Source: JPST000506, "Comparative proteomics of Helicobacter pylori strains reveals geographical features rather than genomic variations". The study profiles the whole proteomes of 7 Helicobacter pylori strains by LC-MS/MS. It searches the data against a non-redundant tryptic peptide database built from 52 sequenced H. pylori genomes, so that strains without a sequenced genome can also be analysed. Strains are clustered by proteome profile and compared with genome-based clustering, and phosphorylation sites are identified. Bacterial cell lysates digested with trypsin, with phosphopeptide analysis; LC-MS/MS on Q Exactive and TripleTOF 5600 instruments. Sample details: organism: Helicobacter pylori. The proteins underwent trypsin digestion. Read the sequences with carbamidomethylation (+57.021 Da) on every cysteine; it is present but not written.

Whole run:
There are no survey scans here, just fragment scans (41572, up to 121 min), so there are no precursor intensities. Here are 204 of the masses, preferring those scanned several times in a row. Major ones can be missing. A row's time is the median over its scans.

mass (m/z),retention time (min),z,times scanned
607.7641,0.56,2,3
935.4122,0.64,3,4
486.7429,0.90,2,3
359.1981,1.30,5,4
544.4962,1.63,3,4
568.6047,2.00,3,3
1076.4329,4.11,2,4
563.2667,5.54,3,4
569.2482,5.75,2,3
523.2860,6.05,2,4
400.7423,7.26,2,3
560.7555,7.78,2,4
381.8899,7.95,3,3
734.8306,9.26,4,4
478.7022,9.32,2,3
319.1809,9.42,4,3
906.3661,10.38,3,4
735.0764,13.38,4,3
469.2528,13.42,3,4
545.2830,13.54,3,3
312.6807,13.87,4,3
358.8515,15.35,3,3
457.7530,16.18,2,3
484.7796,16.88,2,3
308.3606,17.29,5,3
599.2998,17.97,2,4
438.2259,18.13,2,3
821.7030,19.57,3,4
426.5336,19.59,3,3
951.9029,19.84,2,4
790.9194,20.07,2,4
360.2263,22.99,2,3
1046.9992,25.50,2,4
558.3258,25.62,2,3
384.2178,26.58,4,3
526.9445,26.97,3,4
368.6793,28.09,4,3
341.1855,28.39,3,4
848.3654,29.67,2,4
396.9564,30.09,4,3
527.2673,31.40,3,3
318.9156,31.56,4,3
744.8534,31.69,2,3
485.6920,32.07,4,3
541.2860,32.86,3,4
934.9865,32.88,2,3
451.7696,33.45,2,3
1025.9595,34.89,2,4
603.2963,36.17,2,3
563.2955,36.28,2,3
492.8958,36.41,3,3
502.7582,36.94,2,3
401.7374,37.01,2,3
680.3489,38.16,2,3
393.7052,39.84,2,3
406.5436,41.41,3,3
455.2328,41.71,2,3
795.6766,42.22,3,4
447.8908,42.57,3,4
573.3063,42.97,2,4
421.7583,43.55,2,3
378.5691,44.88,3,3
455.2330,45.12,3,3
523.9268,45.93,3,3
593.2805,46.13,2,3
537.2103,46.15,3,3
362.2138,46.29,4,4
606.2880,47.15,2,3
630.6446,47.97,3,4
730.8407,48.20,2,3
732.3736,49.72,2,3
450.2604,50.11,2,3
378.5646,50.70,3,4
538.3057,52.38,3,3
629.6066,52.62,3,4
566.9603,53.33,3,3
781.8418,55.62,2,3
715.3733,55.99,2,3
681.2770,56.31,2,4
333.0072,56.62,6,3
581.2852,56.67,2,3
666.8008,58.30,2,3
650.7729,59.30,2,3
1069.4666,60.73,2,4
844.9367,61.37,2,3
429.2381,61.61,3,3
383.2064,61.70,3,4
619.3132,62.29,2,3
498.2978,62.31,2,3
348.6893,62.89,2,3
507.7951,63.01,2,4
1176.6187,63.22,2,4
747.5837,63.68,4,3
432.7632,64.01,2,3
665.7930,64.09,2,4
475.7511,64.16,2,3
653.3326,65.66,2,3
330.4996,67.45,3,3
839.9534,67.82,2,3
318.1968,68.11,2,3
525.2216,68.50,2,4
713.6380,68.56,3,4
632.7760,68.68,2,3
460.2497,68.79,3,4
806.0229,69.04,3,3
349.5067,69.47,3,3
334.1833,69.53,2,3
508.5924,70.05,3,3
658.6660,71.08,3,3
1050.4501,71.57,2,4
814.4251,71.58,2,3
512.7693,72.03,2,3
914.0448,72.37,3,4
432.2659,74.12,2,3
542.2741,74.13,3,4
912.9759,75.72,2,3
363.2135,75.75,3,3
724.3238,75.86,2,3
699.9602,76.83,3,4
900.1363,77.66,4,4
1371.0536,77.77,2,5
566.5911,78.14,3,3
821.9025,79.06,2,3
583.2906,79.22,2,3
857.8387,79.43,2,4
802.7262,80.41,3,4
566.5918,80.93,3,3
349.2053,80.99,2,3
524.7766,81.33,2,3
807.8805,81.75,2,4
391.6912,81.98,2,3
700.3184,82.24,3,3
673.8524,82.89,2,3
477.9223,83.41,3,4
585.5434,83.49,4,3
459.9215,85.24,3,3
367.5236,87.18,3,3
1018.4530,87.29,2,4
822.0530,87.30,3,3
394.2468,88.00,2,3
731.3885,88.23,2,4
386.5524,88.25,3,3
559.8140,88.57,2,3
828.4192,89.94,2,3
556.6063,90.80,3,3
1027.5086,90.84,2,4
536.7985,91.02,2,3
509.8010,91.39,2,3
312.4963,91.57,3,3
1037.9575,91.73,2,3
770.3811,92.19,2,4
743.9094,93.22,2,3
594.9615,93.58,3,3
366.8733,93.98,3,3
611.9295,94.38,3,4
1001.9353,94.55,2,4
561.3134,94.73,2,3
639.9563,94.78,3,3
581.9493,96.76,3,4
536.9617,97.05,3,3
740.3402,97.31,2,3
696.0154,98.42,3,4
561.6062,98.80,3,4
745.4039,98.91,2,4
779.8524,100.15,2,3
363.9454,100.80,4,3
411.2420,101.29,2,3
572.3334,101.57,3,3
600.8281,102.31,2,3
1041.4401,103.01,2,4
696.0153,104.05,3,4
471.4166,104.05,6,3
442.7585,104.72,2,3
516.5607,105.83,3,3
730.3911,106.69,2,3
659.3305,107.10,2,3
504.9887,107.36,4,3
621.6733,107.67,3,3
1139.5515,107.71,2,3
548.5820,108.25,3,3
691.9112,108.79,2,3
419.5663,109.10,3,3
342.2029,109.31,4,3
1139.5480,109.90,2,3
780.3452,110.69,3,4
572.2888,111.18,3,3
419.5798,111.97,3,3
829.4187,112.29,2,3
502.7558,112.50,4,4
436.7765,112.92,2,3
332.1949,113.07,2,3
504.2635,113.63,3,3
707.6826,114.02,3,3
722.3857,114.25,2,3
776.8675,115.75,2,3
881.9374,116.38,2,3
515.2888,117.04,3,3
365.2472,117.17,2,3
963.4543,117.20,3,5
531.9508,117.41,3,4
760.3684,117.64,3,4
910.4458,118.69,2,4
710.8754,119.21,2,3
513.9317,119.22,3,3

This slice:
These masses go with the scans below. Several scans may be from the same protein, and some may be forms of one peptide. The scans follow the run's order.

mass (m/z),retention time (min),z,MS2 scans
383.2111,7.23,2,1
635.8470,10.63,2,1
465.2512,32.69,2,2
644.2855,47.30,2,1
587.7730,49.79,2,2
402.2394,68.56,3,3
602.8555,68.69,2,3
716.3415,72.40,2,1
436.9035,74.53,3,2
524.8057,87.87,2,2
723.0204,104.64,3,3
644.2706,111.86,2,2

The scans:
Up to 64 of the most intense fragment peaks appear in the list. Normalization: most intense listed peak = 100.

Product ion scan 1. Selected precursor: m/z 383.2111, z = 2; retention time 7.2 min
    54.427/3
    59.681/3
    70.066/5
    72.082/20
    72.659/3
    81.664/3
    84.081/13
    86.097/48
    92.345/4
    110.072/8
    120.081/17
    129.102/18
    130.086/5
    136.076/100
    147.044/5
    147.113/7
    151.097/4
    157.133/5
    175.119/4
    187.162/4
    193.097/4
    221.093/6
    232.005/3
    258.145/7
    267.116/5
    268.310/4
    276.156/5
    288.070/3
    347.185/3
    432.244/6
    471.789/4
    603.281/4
Possible peptides:
- YGLGVEK (confidence 95%)
Ion assignments:
    54.427/3 none
    59.681/3 none
    70.066/5 none
    72.082/20 V immonium
    72.659/3 none
    81.664/3 none
    84.081/13 K-NH3 immonium
    86.097/48 L/I immonium
    92.345/4 none
    110.072/8 none
    120.081/17 none
    129.102/18 y1-H2O
    130.086/5 y1-NH3
    136.076/100 Y immonium
    147.044/5 none
    147.113/7 y1
    151.097/4 none
    157.133/5 none
    175.119/4 none
    187.162/4 none
    193.097/4 a2
    221.093/6 b2
    232.005/3 none
    258.145/7 y2-H2O
    267.116/5 none
    268.310/4 none
    276.156/5 y2
    288.070/3 none
    347.185/3 none
    432.244/6 y4
    471.789/4 none
    603.281/4 none

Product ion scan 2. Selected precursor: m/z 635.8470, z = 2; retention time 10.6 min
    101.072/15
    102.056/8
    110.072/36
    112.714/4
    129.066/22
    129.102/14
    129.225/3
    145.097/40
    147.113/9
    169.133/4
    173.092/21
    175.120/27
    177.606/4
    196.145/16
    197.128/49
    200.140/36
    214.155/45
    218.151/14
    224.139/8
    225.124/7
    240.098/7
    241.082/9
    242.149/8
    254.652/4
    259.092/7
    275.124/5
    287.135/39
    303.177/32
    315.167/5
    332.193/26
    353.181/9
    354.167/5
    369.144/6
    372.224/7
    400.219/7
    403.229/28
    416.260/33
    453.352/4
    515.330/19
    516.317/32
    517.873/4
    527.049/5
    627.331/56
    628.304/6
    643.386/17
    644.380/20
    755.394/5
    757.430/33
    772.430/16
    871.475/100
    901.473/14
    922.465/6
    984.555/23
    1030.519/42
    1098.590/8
Possible peptides:
- TANINNQVIQR (confidence 99%)
Ion assignments:
    101.072/15 Q immonium
    102.056/8 none
    110.072/36 none
    112.714/4 none
    129.066/22 none
    129.102/14 none
    129.225/3 none
    145.097/40 a2
    147.113/9 none
    169.133/4 none
    173.092/21 b2
    175.120/27 y1
    177.606/4 none
    196.145/16 none
    197.128/49 none
    200.140/36 none
    214.155/45 int. IQ-CO
    218.151/14 none
    224.139/8 none
    225.124/7 none
    240.098/7 none
    241.082/9 none
    242.149/8 int. IQ
    254.652/4 none
    259.092/7 none
    275.124/5 none
    287.135/39 b3
    303.177/32 y2
    315.167/5 none
    332.193/26 none
    353.181/9 none
    354.167/5 none
    369.144/6 none
    372.224/7 a4
    400.219/7 b4
    403.229/28 none
    416.260/33 y3
    453.352/4 none
    515.330/19 y4
    516.317/32 none
    517.873/4 none
    527.049/5 none
    627.331/56 p-NH3++
    628.304/6 b6
    643.386/17 y5
    644.380/20 none
    755.394/5 none
    757.430/33 y6
    772.430/16 none
    871.475/100 y7
    901.473/14 none
    922.465/6 none
    984.555/23 y8
    1030.519/42 none
    1098.590/8 y9

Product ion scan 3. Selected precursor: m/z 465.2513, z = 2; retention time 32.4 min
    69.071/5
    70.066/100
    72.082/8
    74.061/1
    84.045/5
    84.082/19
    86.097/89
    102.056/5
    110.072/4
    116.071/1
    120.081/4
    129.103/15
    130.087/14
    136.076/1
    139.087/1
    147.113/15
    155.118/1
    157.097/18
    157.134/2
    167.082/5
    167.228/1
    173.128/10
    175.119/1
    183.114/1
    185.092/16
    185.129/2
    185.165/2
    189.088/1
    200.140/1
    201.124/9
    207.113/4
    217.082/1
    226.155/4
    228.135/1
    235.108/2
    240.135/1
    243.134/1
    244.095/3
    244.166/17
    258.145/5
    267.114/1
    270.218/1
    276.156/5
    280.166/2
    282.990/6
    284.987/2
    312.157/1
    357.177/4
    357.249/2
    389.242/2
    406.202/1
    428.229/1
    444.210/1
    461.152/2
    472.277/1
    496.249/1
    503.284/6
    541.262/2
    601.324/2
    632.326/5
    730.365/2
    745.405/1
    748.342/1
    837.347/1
Possible peptides:
- PSIENLEK (confidence 90%)
- GVTAPDELK (confidence 5%)
Ion assignments (first sequence):
    69.071/5 none
    70.066/100 P immonium
    72.082/8 none
    74.061/1 none
    84.045/5 E-H2O immonium
    84.082/19 K-NH3 immonium
    86.097/89 L/I immonium
    102.056/5 E immonium
    110.072/4 none
    116.071/1 none
    120.081/4 none
    129.103/15 y1-H2O
    130.087/14 y1-NH3
    136.076/1 none
    139.087/1 none
    147.113/15 y1
    155.118/1 none
    157.097/18 a2
    157.134/2 none
    167.082/5 b2-H2O
    167.228/1 none
    173.128/10 int. SI-CO
    175.119/1 none
    183.114/1 int. SI-H2O
    185.092/16 b2
    185.129/2 none
    185.165/2 none
    189.088/1 none
    200.140/1 int. NL-CO
    201.124/9 int. SI
    207.113/4 none
    217.082/1 none
    226.155/4 none
    228.135/1 int. NL
    235.108/2 none
    240.135/1 none
    243.134/1 int. IE
    244.095/3 int. EN
    244.166/17 none
    258.145/5 y2-H2O
    267.114/1 none
    270.218/1 none
    276.156/5 y2
    280.166/2 b3-H2O
    282.990/6 none
    284.987/2 none
    312.157/1 none
    357.177/4 int. IEN
    357.249/2 none
    389.242/2 y3
    406.202/1 none
    428.229/1 none
    444.210/1 int. SIEN
    461.152/2 none
    472.277/1 none
    496.249/1 none
    503.284/6 y4
    541.262/2 b5
    601.324/2 none
    632.326/5 y5
    730.365/2 none
    745.405/1 y6
    748.342/1 none
    837.347/1 none

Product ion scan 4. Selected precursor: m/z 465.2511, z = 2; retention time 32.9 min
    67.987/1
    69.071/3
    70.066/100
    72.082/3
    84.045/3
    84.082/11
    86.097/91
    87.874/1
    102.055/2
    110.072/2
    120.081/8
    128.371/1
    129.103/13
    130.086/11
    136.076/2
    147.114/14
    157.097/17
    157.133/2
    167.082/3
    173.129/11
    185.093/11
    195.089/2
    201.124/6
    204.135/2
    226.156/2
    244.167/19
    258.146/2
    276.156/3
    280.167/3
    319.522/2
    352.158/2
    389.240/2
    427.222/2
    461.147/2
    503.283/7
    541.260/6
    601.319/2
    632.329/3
Same precursor as scan 3. The peaks in common include that scan's b2, b5, y1, y2, y3, y4 and y5.
Possible peptides:
- PSIENLEK (confidence 90%)
- GVTAPDELK (confidence 5%)
Ion assignments (first sequence):
    67.987/1 none
    69.071/3 none
    70.066/100 P immonium
    72.082/3 none
    84.045/3 E-H2O immonium
    84.082/11 K-NH3 immonium
    86.097/91 L/I immonium
    87.874/1 none
    102.055/2 E immonium
    110.072/2 none
    120.081/8 none
    128.371/1 none
    129.103/13 y1-H2O
    130.086/11 y1-NH3
    136.076/2 none
    147.114/14 y1
    157.097/17 a2
    157.133/2 none
    167.082/3 b2-H2O
    173.129/11 int. SI-CO
    185.093/11 b2
    195.089/2 none
    201.124/6 int. SI
    204.135/2 none
    226.156/2 none
    244.167/19 none
    258.146/2 y2-H2O
    276.156/3 y2
    280.167/3 b3-H2O
    319.522/2 none
    352.158/2 none
    389.240/2 y3
    427.222/2 b4
    461.147/2 none
    503.283/7 y4
    541.260/6 b5
    601.319/2 none
    632.329/3 y5

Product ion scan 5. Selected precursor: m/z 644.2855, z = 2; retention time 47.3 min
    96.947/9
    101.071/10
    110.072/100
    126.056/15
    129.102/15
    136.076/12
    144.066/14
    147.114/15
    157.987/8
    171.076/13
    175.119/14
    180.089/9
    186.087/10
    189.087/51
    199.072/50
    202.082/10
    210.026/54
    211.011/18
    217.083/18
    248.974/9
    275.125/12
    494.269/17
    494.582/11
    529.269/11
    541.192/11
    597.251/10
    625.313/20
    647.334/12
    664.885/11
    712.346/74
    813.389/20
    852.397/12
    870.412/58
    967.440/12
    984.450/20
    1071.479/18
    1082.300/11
Possible peptides:
- DTSNGTSMTAFR (confidence 99%)
Ion assignments:
    96.947/9 none
    101.071/10 none
    110.072/100 none
    126.056/15 none
    129.102/15 none
    136.076/12 none
    144.066/14 none
    147.114/15 none
    157.987/8 none
    171.076/13 none
    175.119/14 y1
    180.089/9 none
    186.087/10 none
    189.087/51 a2
    199.072/50 b2-H2O
    202.082/10 int. SN
    210.026/54 none
    211.011/18 none
    217.083/18 b2
    248.974/9 none
    275.125/12 none
    494.269/17 y4
    494.582/11 none
    529.269/11 none
    541.192/11 none
    597.251/10 none
    625.313/20 y5
    647.334/12 none
    664.885/11 none
    712.346/74 y6
    813.389/20 y7
    852.397/12 y8-H2O
    870.412/58 y8
    967.440/12 y9-NH3
    984.450/20 y9
    1071.479/18 y10
    1082.300/11 none

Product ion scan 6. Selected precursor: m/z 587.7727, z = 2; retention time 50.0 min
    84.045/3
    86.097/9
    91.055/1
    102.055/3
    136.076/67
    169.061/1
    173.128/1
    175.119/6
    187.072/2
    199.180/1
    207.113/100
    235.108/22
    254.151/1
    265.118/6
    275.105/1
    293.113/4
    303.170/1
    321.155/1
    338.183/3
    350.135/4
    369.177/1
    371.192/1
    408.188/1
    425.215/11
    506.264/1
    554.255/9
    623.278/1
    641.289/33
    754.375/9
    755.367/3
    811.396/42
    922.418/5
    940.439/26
Possible peptides:
- AYEGLSESYR (confidence 99%)
Ion assignments:
    84.045/3 E-H2O immonium
    86.097/9 L/I immonium
    91.055/1 none
    102.055/3 E immonium
    136.076/67 Y immonium
    169.061/1 int. EG-H2O
    173.128/1 none
    175.119/6 y1
    187.072/2 int. EG
    199.180/1 none
    207.113/100 a2
    235.108/22 b2
    254.151/1 none
    265.118/6 int. YE-CO
    275.105/1 int. YE-H2O
    293.113/4 int. YE
    303.170/1 none
    321.155/1 y2-NH3
    338.183/3 y2
    350.135/4 int. YEG
    369.177/1 y6-NH3++
    371.192/1 none
    408.188/1 y3-NH3
    425.215/11 y3
    506.264/1 none
    554.255/9 y4
    623.278/1 y5-H2O
    641.289/33 y5
    754.375/9 y6
    755.367/3 none
    811.396/42 y7
    922.418/5 none
    940.439/26 y8

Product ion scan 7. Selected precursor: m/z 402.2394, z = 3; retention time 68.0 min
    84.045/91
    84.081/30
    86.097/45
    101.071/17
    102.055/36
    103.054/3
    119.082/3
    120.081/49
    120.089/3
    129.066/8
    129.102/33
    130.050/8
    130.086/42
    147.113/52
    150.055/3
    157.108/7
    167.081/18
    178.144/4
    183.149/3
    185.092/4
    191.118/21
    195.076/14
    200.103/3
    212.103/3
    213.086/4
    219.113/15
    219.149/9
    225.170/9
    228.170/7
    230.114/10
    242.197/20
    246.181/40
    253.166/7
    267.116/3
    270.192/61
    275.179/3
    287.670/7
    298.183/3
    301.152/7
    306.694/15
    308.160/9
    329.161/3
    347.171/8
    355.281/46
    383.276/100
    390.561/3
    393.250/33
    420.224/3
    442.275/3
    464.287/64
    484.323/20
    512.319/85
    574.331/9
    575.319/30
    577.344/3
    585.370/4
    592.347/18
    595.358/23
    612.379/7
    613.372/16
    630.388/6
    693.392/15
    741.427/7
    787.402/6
Possible peptides:
- RLIETQAFVK (confidence 99%)
Ion assignments:
    84.045/91 E-H2O immonium
    84.081/30 K-NH3 immonium
    86.097/45 L/I immonium
    101.071/17 Q immonium
    102.055/36 E immonium
    103.054/3 none
    119.082/3 none
    120.081/49 F immonium
    120.089/3 none
    129.066/8 none
    129.102/33 y1-H2O
    130.050/8 none
    130.086/42 y1-NH3
    147.113/52 y1
    150.055/3 none
    157.108/7 none
    167.081/18 none
    178.144/4 none
    183.149/3 none
    185.092/4 none
    191.118/21 int. AF-CO
    195.076/14 none
    200.103/3 int. QA
    212.103/3 int. TQ-H2O
    213.086/4 none
    219.113/15 int. AF
    219.149/9 none
    225.170/9 none
    228.170/7 y2-H2O
    230.114/10 int. TQ
    242.197/20 a2
    246.181/40 y2
    253.166/7 b2-NH3
    267.116/3 none
    270.192/61 b2
    275.179/3 none
    287.670/7 none
    298.183/3 b5-H2O++
    301.152/7 int. TQA
    306.694/15 none
    308.160/9 none
    329.161/3 none
    347.171/8 int. QAF
    355.281/46 a3
    383.276/100 b3
    390.561/3 none
    393.250/33 y3
    420.224/3 none
    442.275/3 none
    464.287/64 y4
    484.323/20 a4
    512.319/85 b4
    574.331/9 none
    575.319/30 y5-NH3
    577.344/3 none
    585.370/4 a5
    592.347/18 y5
    595.358/23 b5-H2O
    612.379/7 none
    613.372/16 b5
    630.388/6 none
    693.392/15 y6
    741.427/7 b6
    787.402/6 none

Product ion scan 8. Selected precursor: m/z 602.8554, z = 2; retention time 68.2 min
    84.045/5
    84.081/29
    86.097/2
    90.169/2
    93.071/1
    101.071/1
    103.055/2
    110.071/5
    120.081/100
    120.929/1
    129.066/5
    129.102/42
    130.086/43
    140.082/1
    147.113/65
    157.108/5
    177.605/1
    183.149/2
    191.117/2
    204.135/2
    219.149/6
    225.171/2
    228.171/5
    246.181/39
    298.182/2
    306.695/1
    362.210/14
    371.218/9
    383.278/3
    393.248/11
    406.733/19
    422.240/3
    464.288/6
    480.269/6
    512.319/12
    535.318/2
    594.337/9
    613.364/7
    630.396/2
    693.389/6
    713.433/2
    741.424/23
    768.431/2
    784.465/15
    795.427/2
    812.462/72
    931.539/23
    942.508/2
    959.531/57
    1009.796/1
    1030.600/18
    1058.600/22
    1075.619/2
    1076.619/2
The same neutral mass as scan 7, in a different charge state and at about the same time. Recurring here: scan 7's b4, b5, b6, y1, y2, y3, y4 and y6.
Possible peptides:
- RLIETQAFVK (confidence 99%)
Ion assignments:
    84.045/5 E-H2O immonium
    84.081/29 K-NH3 immonium
    86.097/2 L/I immonium
    90.169/2 none
    93.071/1 none
    101.071/1 Q immonium
    103.055/2 none
    110.071/5 none
    120.081/100 F immonium
    120.929/1 none
    129.066/5 none
    129.102/42 y1-H2O
    130.086/43 y1-NH3
    140.082/1 none
    147.113/65 y1
    157.108/5 none
    177.605/1 none
    183.149/2 none
    191.117/2 none
    204.135/2 none
    219.149/6 none
    225.171/2 none
    228.171/5 y2-H2O
    246.181/39 y2
    298.182/2 b5-H2O++
    306.695/1 none
    362.210/14 b6-H2O++
    371.218/9 b6++
    383.278/3 b3
    393.248/11 y3
    406.733/19 b7++
    422.240/3 none
    464.288/6 y4
    480.269/6 b8++
    512.319/12 b4
    535.318/2 none
    594.337/9 p-NH3++
    613.364/7 b5
    630.396/2 none
    693.389/6 y6
    713.433/2 a6
    741.424/23 b6
    768.431/2 none
    784.465/15 a7
    795.427/2 none
    812.462/72 b7
    931.539/23 a8
    942.508/2 b8-NH3
    959.531/57 b8
    1009.796/1 none
    1030.600/18 y9-H2O
    1058.600/22 b9
    1075.619/2 none
    1076.619/2 none

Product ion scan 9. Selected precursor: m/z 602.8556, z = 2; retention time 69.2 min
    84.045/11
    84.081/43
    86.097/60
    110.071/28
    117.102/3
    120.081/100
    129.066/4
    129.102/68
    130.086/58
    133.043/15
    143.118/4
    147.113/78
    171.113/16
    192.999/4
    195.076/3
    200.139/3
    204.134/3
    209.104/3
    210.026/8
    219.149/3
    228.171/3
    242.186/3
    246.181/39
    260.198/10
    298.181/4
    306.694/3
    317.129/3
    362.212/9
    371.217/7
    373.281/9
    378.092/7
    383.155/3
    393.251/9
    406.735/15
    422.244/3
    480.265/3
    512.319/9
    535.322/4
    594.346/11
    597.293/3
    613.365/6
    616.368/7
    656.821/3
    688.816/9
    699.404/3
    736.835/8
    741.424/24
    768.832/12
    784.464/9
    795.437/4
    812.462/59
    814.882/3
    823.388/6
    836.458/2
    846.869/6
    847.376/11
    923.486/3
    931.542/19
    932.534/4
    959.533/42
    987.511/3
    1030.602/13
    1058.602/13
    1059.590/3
The same neutral mass as scan 7, at another charge. Recurring here: scan 7's b4, b5, b6, y1, y2 and y3.
Possible peptides:
- RLIETQAFVK (confidence 99%)
Ion assignments:
    84.045/11 E-H2O immonium
    84.081/43 K-NH3 immonium
    86.097/60 L/I immonium
    110.071/28 none
    117.102/3 none
    120.081/100 F immonium
    129.066/4 none
    129.102/68 y1-H2O
    130.086/58 y1-NH3
    133.043/15 none
    143.118/4 none
    147.113/78 y1
    171.113/16 none
    192.999/4 none
    195.076/3 none
    200.139/3 none
    204.134/3 none
    209.104/3 none
    210.026/8 none
    219.149/3 none
    228.171/3 y2-H2O
    242.186/3 none
    246.181/39 y2
    260.198/10 none
    298.181/4 b5-H2O++
    306.694/3 none
    317.129/3 none
    362.212/9 b6-H2O++
    371.217/7 b6++
    373.281/9 none
    378.092/7 none
    383.155/3 none
    393.251/9 y3
    406.735/15 b7++
    422.244/3 none
    480.265/3 b8++
    512.319/9 b4
    535.322/4 none
    594.346/11 p-NH3++
    597.293/3 none
    613.365/6 b5
    616.368/7 none
    656.821/3 none
    688.816/9 none
    699.404/3 none
    736.835/8 none
    741.424/24 b6
    768.832/12 none
    784.464/9 a7
    795.437/4 b7-NH3
    812.462/59 b7
    814.882/3 none
    823.388/6 none
    836.458/2 none
    846.869/6 none
    847.376/11 none
    923.486/3 none
    931.542/19 a8
    932.534/4 none
    959.533/42 b8
    987.511/3 none
    1030.602/13 y9-H2O
    1058.602/13 b9
    1059.590/3 none

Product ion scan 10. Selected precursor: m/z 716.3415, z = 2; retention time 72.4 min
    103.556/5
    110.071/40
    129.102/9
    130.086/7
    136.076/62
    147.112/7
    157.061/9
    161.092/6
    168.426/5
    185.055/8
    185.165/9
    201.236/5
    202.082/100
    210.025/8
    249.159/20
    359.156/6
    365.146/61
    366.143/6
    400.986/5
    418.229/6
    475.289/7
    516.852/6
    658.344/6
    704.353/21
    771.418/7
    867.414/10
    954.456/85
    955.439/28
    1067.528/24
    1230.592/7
Possible peptides:
- SNYISYNDNTIK (confidence 99%)
Ion assignments:
    103.556/5 none
    110.071/40 none
    129.102/9 y1-H2O
    130.086/7 y1-NH3
    136.076/62 Y immonium
    147.112/7 y1
    157.061/9 none
    161.092/6 none
    168.426/5 none
    185.055/8 b2-NH3
    185.165/9 none
    201.236/5 none
    202.082/100 b2
    210.025/8 none
    249.159/20 none
    359.156/6 none
    365.146/61 b3
    366.143/6 none
    400.986/5 none
    418.229/6 none
    475.289/7 y4
    516.852/6 none
    658.344/6 none
    704.353/21 y6
    771.418/7 none
    867.414/10 y7
    954.456/85 y8
    955.439/28 none
    1067.528/24 y9
    1230.592/7 y10

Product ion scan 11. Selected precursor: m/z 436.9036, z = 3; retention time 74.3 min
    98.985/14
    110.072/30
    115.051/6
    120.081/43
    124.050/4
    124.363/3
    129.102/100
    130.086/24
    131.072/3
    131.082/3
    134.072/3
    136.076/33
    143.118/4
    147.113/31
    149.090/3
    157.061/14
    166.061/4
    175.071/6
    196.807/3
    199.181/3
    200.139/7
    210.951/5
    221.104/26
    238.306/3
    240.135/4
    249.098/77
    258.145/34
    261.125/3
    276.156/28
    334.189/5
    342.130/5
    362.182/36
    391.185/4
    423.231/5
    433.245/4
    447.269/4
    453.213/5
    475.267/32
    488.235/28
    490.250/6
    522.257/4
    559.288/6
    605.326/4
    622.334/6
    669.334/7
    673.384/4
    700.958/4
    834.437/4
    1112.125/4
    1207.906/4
Possible peptides:
- [-17.0265]-QHILFAKPDEK (confidence 99%)
Ion assignments:
    98.985/14 none
    110.072/30 H immonium
    115.051/6 none
    120.081/43 F immonium
    124.050/4 none
    124.363/3 none
    129.102/100 y1-H2O
    130.086/24 y1-NH3
    131.072/3 none
    131.082/3 none
    134.072/3 none
    136.076/33 none
    143.118/4 none
    147.113/31 y1
    149.090/3 none
    157.061/14 none
    166.061/4 none
    175.071/6 none
    196.807/3 none
    199.181/3 none
    200.139/7 int. AK
    210.951/5 none
    221.104/26 a2
    238.306/3 none
    240.135/4 none
    249.098/77 b2
    258.145/34 y2-H2O
    261.125/3 none
    276.156/28 y2
    334.189/5 a3
    342.130/5 int. PDE
    362.182/36 b3
    391.185/4 y3
    423.231/5 none
    433.245/4 none
    447.269/4 a4
    453.213/5 none
    475.267/32 b4
    488.235/28 y4
    490.250/6 none
    522.257/4 none
    559.288/6 none
    605.326/4 none
    622.334/6 b5
    669.334/7 none
    673.384/4 none
    700.958/4 none
    834.437/4 y7
    1112.125/4 none
    1207.906/4 none

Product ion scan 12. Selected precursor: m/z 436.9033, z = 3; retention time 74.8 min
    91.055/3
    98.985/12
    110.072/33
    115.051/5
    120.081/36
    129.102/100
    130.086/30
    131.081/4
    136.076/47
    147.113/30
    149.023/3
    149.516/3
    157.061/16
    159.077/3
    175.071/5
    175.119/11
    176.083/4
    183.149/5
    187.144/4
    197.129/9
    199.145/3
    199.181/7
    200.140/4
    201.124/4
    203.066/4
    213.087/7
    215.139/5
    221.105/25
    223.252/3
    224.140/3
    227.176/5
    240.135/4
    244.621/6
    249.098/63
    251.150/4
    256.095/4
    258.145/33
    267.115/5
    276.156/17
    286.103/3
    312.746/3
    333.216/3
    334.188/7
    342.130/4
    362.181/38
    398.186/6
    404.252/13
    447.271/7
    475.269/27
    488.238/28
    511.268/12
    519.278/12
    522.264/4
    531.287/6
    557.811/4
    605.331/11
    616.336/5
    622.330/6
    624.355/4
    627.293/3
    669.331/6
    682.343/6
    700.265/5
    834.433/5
Same precursor as scan 11. Shared peaks include scan 11's b2, b3, b4, b5, y1, y2, y4 and y7.
Possible peptides:
- [-17.0265]-QHILFAKPDEK (confidence 99%)
Ion assignments:
    91.055/3 none
    98.985/12 none
    110.072/33 H immonium
    115.051/5 none
    120.081/36 F immonium
    129.102/100 y1-H2O
    130.086/30 y1-NH3
    131.081/4 none
    136.076/47 none
    147.113/30 y1
    149.023/3 none
    149.516/3 none
    157.061/16 none
    159.077/3 none
    175.071/5 none
    175.119/11 none
    176.083/4 none
    183.149/5 none
    187.144/4 none
    197.129/9 none
    199.145/3 none
    199.181/7 int. IL-CO
    200.140/4 int. AK
    201.124/4 none
    203.066/4 none
    213.087/7 int. PD
    215.139/5 none
    221.105/25 a2
    223.252/3 none
    224.140/3 none
    227.176/5 int. IL
    240.135/4 none
    244.621/6 y4++
    249.098/63 b2
    251.150/4 int. HI
    256.095/4 none
    258.145/33 y2-H2O
    267.115/5 none
    276.156/17 y2
    286.103/3 none
    312.746/3 none
    333.216/3 none
    334.188/7 a3
    342.130/4 int. PDE
    362.181/38 b3
    398.186/6 none
    404.252/13 none
    447.271/7 a4
    475.269/27 b4
    488.238/28 y4
    511.268/12 none
    519.278/12 none
    522.264/4 none
    531.287/6 none
    557.811/4 none
    605.331/11 none
    616.336/5 y5
    622.330/6 b5
    624.355/4 none
    627.293/3 none
    669.331/6 none
    682.343/6 none
    700.265/5 none
    834.433/5 y7
Likely co-fragmented peptide: LM[+15.9949]HLLYDASVK, 3+, precursor 435.90. Ions: 333.216 y3 | 398.186 b3 | 404.252 y4 | 511.268 b4 | 519.278 y5 | 624.355 b5 | 682.343 y6

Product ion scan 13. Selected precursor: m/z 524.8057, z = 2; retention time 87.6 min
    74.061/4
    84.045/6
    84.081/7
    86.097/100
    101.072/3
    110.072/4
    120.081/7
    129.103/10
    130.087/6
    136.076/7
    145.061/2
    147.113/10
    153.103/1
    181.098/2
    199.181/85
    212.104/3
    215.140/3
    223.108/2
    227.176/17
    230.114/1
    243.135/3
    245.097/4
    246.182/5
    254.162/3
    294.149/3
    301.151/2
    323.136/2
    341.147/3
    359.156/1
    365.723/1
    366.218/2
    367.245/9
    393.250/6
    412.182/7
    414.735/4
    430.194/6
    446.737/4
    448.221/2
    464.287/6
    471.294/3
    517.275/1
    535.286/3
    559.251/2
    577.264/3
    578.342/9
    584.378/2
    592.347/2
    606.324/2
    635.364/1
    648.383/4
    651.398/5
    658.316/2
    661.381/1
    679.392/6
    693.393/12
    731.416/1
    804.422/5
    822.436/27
Against scan 8, this peptide measures about 156.10 Da lighter. Shared peaks include that scan's y1, y2, y3, y4 and y6. Shifted by that mass: scan 8's b3 to 227.176 (b2 here).
Possible peptides:
- LIETQAFVK (confidence 99%)
Ion assignments:
    74.061/4 T immonium
    84.045/6 E-H2O immonium
    84.081/7 K-NH3 immonium
    86.097/100 L/I immonium
    101.072/3 Q immonium
    110.072/4 none
    120.081/7 F immonium
    129.103/10 y1-H2O
    130.087/6 y1-NH3
    136.076/7 none
    145.061/2 none
    147.113/10 y1
    153.103/1 none
    181.098/2 none
    199.181/85 a2
    212.104/3 int. TQ-H2O
    215.140/3 int. IE-CO
    223.108/2 none
    227.176/17 b2
    230.114/1 int. TQ
    243.135/3 int. IE
    245.097/4 none
    246.182/5 y2
    254.162/3 none
    294.149/3 none
    301.151/2 int. TQA
    323.136/2 none
    341.147/3 int. ETQ-H2O
    359.156/1 int. ETQ
    365.723/1 none
    366.218/2 none
    367.245/9 none
    393.250/6 y3
    412.182/7 none
    414.735/4 none
    430.194/6 int. ETQA
    446.737/4 none
    448.221/2 int. TQAF
    464.287/6 y4
    471.294/3 none
    517.275/1 none
    535.286/3 none
    559.251/2 none
    577.264/3 none
    578.342/9 none
    584.378/2 none
    592.347/2 y5
    606.324/2 none
    635.364/1 none
    648.383/4 none
    651.398/5 none
    658.316/2 none
    661.381/1 none
    679.392/6 none
    693.393/12 y6
    731.416/1 none
    804.422/5 y7-H2O
    822.436/27 y7

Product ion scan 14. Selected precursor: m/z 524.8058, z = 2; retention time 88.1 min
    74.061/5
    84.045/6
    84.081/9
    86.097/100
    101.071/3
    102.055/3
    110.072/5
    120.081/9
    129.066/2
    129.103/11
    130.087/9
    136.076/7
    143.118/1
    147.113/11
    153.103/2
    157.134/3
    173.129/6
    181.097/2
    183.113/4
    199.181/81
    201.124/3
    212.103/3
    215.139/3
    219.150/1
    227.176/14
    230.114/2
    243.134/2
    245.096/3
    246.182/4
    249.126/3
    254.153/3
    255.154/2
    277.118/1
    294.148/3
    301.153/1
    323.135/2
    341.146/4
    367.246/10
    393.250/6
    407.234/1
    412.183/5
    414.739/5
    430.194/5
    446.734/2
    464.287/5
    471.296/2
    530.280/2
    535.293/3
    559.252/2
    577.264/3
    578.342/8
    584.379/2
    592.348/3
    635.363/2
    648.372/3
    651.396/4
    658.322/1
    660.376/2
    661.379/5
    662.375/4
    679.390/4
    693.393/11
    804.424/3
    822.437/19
The same precursor as scan 13. The peaks in common include scan 13's b2, y1, y2, y3, y4, y5, y6 and y7.
Possible peptides:
- LIETQAFVK (confidence 99%)
Ion assignments:
    74.061/5 T immonium
    84.045/6 E-H2O immonium
    84.081/9 K-NH3 immonium
    86.097/100 L/I immonium
    101.071/3 Q immonium
    102.055/3 E immonium
    110.072/5 none
    120.081/9 F immonium
    129.066/2 none
    129.103/11 y1-H2O
    130.087/9 y1-NH3
    136.076/7 none
    143.118/1 none
    147.113/11 y1
    153.103/2 none
    157.134/3 none
    173.129/6 none
    181.097/2 none
    183.113/4 none
    199.181/81 a2
    201.124/3 none
    212.103/3 int. TQ-H2O
    215.139/3 int. IE-CO
    219.150/1 none
    227.176/14 b2
    230.114/2 int. TQ
    243.134/2 int. IE
    245.096/3 none
    246.182/4 y2
    249.126/3 none
    254.153/3 none
    255.154/2 none
    277.118/1 none
    294.148/3 none
    301.153/1 int. TQA
    323.135/2 none
    341.146/4 none
    367.246/10 none
    393.250/6 y3
    407.234/1 none
    412.183/5 none
    414.739/5 none
    430.194/5 int. ETQA
    446.734/2 none
    464.287/5 y4
    471.296/2 none
    530.280/2 none
    535.293/3 none
    559.252/2 none
    577.264/3 none
    578.342/8 none
    584.379/2 none
    592.348/3 y5
    635.363/2 none
    648.372/3 none
    651.396/4 none
    658.322/1 none
    660.376/2 none
    661.379/5 none
    662.375/4 none
    679.390/4 none
    693.393/11 y6
    804.424/3 y7-H2O
    822.437/19 y7

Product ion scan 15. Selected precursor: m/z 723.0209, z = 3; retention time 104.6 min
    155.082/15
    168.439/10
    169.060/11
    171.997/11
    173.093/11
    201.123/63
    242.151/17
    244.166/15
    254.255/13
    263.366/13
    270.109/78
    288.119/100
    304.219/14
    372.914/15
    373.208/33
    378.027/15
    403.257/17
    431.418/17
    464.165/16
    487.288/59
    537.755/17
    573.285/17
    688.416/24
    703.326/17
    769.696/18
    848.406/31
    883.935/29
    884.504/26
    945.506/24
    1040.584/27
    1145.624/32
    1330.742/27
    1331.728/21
Possible peptides:
- ATDIASM[+15.9949]MNASIEQSQGLRK (confidence 45%)
- ATDIASMM[+15.9949]NASIEQSQGLRK (confidence 45%)
Ion assignments (first sequence):
    155.082/15 b2-H2O
    168.439/10 none
    169.060/11 none
    171.997/11 none
    173.093/11 b2
    201.123/63 int. SI
    242.151/17 none
    244.166/15 none
    254.255/13 none
    263.366/13 none
    270.109/78 b3-H2O
    288.119/100 b3
    304.219/14 none
    372.914/15 none
    373.208/33 none
    378.027/15 none
    403.257/17 none
    431.418/17 none
    464.165/16 int. M[+15.9949]MNA
    487.288/59 none
    537.755/17 none
    573.285/17 none
    688.416/24 y6
    703.326/17 none
    769.696/18 none
    848.406/31 y15++
    883.935/29 y16++
    884.504/26 none
    945.506/24 y8
    1040.584/27 y9-H2O
    1145.624/32 y10
    1330.742/27 none
    1331.728/21 none

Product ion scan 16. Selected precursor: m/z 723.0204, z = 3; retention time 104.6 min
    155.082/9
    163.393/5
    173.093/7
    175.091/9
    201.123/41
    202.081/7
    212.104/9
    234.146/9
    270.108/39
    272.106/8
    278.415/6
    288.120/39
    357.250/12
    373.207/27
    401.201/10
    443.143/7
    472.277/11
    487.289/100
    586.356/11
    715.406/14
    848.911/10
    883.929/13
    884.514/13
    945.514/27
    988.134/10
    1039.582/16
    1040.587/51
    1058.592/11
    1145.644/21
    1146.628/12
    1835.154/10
Possible peptides:
- ATDIASM[+15.9949]MNASIEQSQGLRK (confidence 45%)
- ATDIASMM[+15.9949]NASIEQSQGLRK (confidence 40%)
Ion assignments (first sequence):
    155.082/9 b2-H2O
    163.393/5 none
    173.093/7 b2
    175.091/9 none
    201.123/41 none
    202.081/7 none
    212.104/9 none
    234.146/9 none
    270.108/39 b3-H2O
    272.106/8 none
    278.415/6 none
    288.120/39 b3
    357.250/12 none
    373.207/27 a4
    401.201/10 b4
    443.143/7 none
    472.277/11 none
    487.289/100 none
    586.356/11 none
    715.406/14 none
    848.911/10 none
    883.929/13 y16++
    884.514/13 none
    945.514/27 y8
    988.134/10 none
    1039.582/16 none
    1040.587/51 y9-H2O
    1058.592/11 y9
    1145.644/21 y10
    1146.628/12 none
    1835.154/10 none

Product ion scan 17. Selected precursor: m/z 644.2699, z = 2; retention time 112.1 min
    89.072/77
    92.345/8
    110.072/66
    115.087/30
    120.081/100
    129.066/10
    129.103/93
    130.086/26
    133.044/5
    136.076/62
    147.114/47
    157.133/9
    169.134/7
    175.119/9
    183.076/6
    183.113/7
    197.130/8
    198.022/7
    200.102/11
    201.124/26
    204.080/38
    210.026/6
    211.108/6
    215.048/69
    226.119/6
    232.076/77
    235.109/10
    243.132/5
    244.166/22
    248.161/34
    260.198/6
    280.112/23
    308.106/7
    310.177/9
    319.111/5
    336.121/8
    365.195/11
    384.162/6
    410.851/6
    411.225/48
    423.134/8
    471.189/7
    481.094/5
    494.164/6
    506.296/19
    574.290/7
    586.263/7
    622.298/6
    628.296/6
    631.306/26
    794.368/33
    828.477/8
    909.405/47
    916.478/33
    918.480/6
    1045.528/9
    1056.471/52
Possible peptides:
- ACFDYGYYTK (confidence 99%)
Ion assignments:
    89.072/77 none
    92.345/8 none
    110.072/66 none
    115.087/30 none
    120.081/100 F immonium
    129.066/10 none
    129.103/93 y1-H2O
    130.086/26 y1-NH3
    133.044/5 C(cam) immonium
    136.076/62 Y immonium
    147.114/47 y1
    157.133/9 none
    169.134/7 none
    175.119/9 none
    183.076/6 none
    183.113/7 none
    197.130/8 none
    198.022/7 none
    200.102/11 none
    201.124/26 none
    204.080/38 a2
    210.026/6 none
    211.108/6 none
    215.048/69 none
    226.119/6 none
    232.076/77 b2
    235.109/10 none
    243.132/5 none
    244.166/22 none
    248.161/34 y2
    260.198/6 none
    280.112/23 int. CF-CO
    308.106/7 int. CF
    310.177/9 none
    319.111/5 none
    336.121/8 int. DYG
    365.195/11 none
    384.162/6 none
    410.851/6 none
    411.225/48 y3
    423.134/8 int. CFD
    471.189/7 none
    481.094/5 none
    494.164/6 none
    506.296/19 none
    574.290/7 y4
    586.263/7 none
    622.298/6 none
    628.296/6 none
    631.306/26 y5
    794.368/33 y6
    828.477/8 none
    909.405/47 y7
    916.478/33 none
    918.480/6 none
    1045.528/9 none
    1056.471/52 y8

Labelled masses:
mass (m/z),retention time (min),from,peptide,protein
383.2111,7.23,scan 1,YGLGVEK,beta-lactamase (A5JGH8)
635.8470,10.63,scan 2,TANINNQVIQR,a variant or close relative of purB
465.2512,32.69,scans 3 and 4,PSIENLEK,-
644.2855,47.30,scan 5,DTSNGTSMTAFR,Glycosyltransferase family 4 protein (A0ABD7CDQ9)
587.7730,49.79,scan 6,AYEGLSESYR,beta-lactamase (A5JGH8)
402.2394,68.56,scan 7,RLIETQAFVK,tlpB
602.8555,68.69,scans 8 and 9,RLIETQAFVK,tlpB
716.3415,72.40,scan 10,SNYISYNDNTIK,C1IM2
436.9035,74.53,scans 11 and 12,[-17.0265]-QHILFAKPDEK,Glycosyltransferase family 4 protein (A0ABD7CDQ9)
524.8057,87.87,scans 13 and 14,LIETQAFVK,tlpB
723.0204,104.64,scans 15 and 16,ATDIASM[+15.9949]MNASIEQSQGLRK (site uncertain),tlpB
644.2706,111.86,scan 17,ACFDYGYYTK,a variant or close relative of purB

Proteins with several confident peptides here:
- Scans 1 and 6: 2 peptides of beta-lactamase (hp1117, A5JGH8). These scans cover residues 211-227 of its 256 residues.
- Scans 2 and 17: 2 peptides of Adenylosuccinate lyase (purB, P56468) or of its close relatives.
- Scans 5, 11 and 12: 2 peptides of Glycosyltransferase family 4 protein (HGK51_04875, A0ABD7CDQ9). These scans cover residues 12-23 and 70-80 of its 389 residues.
- Scans 7, 8, 9, 13, 14, 15 and 16: 3 peptides of Methyl-accepting chemotaxis protein TlpB (tlpB, A0A7K1NYX8). These scans cover residues 329-358 of its 565 residues.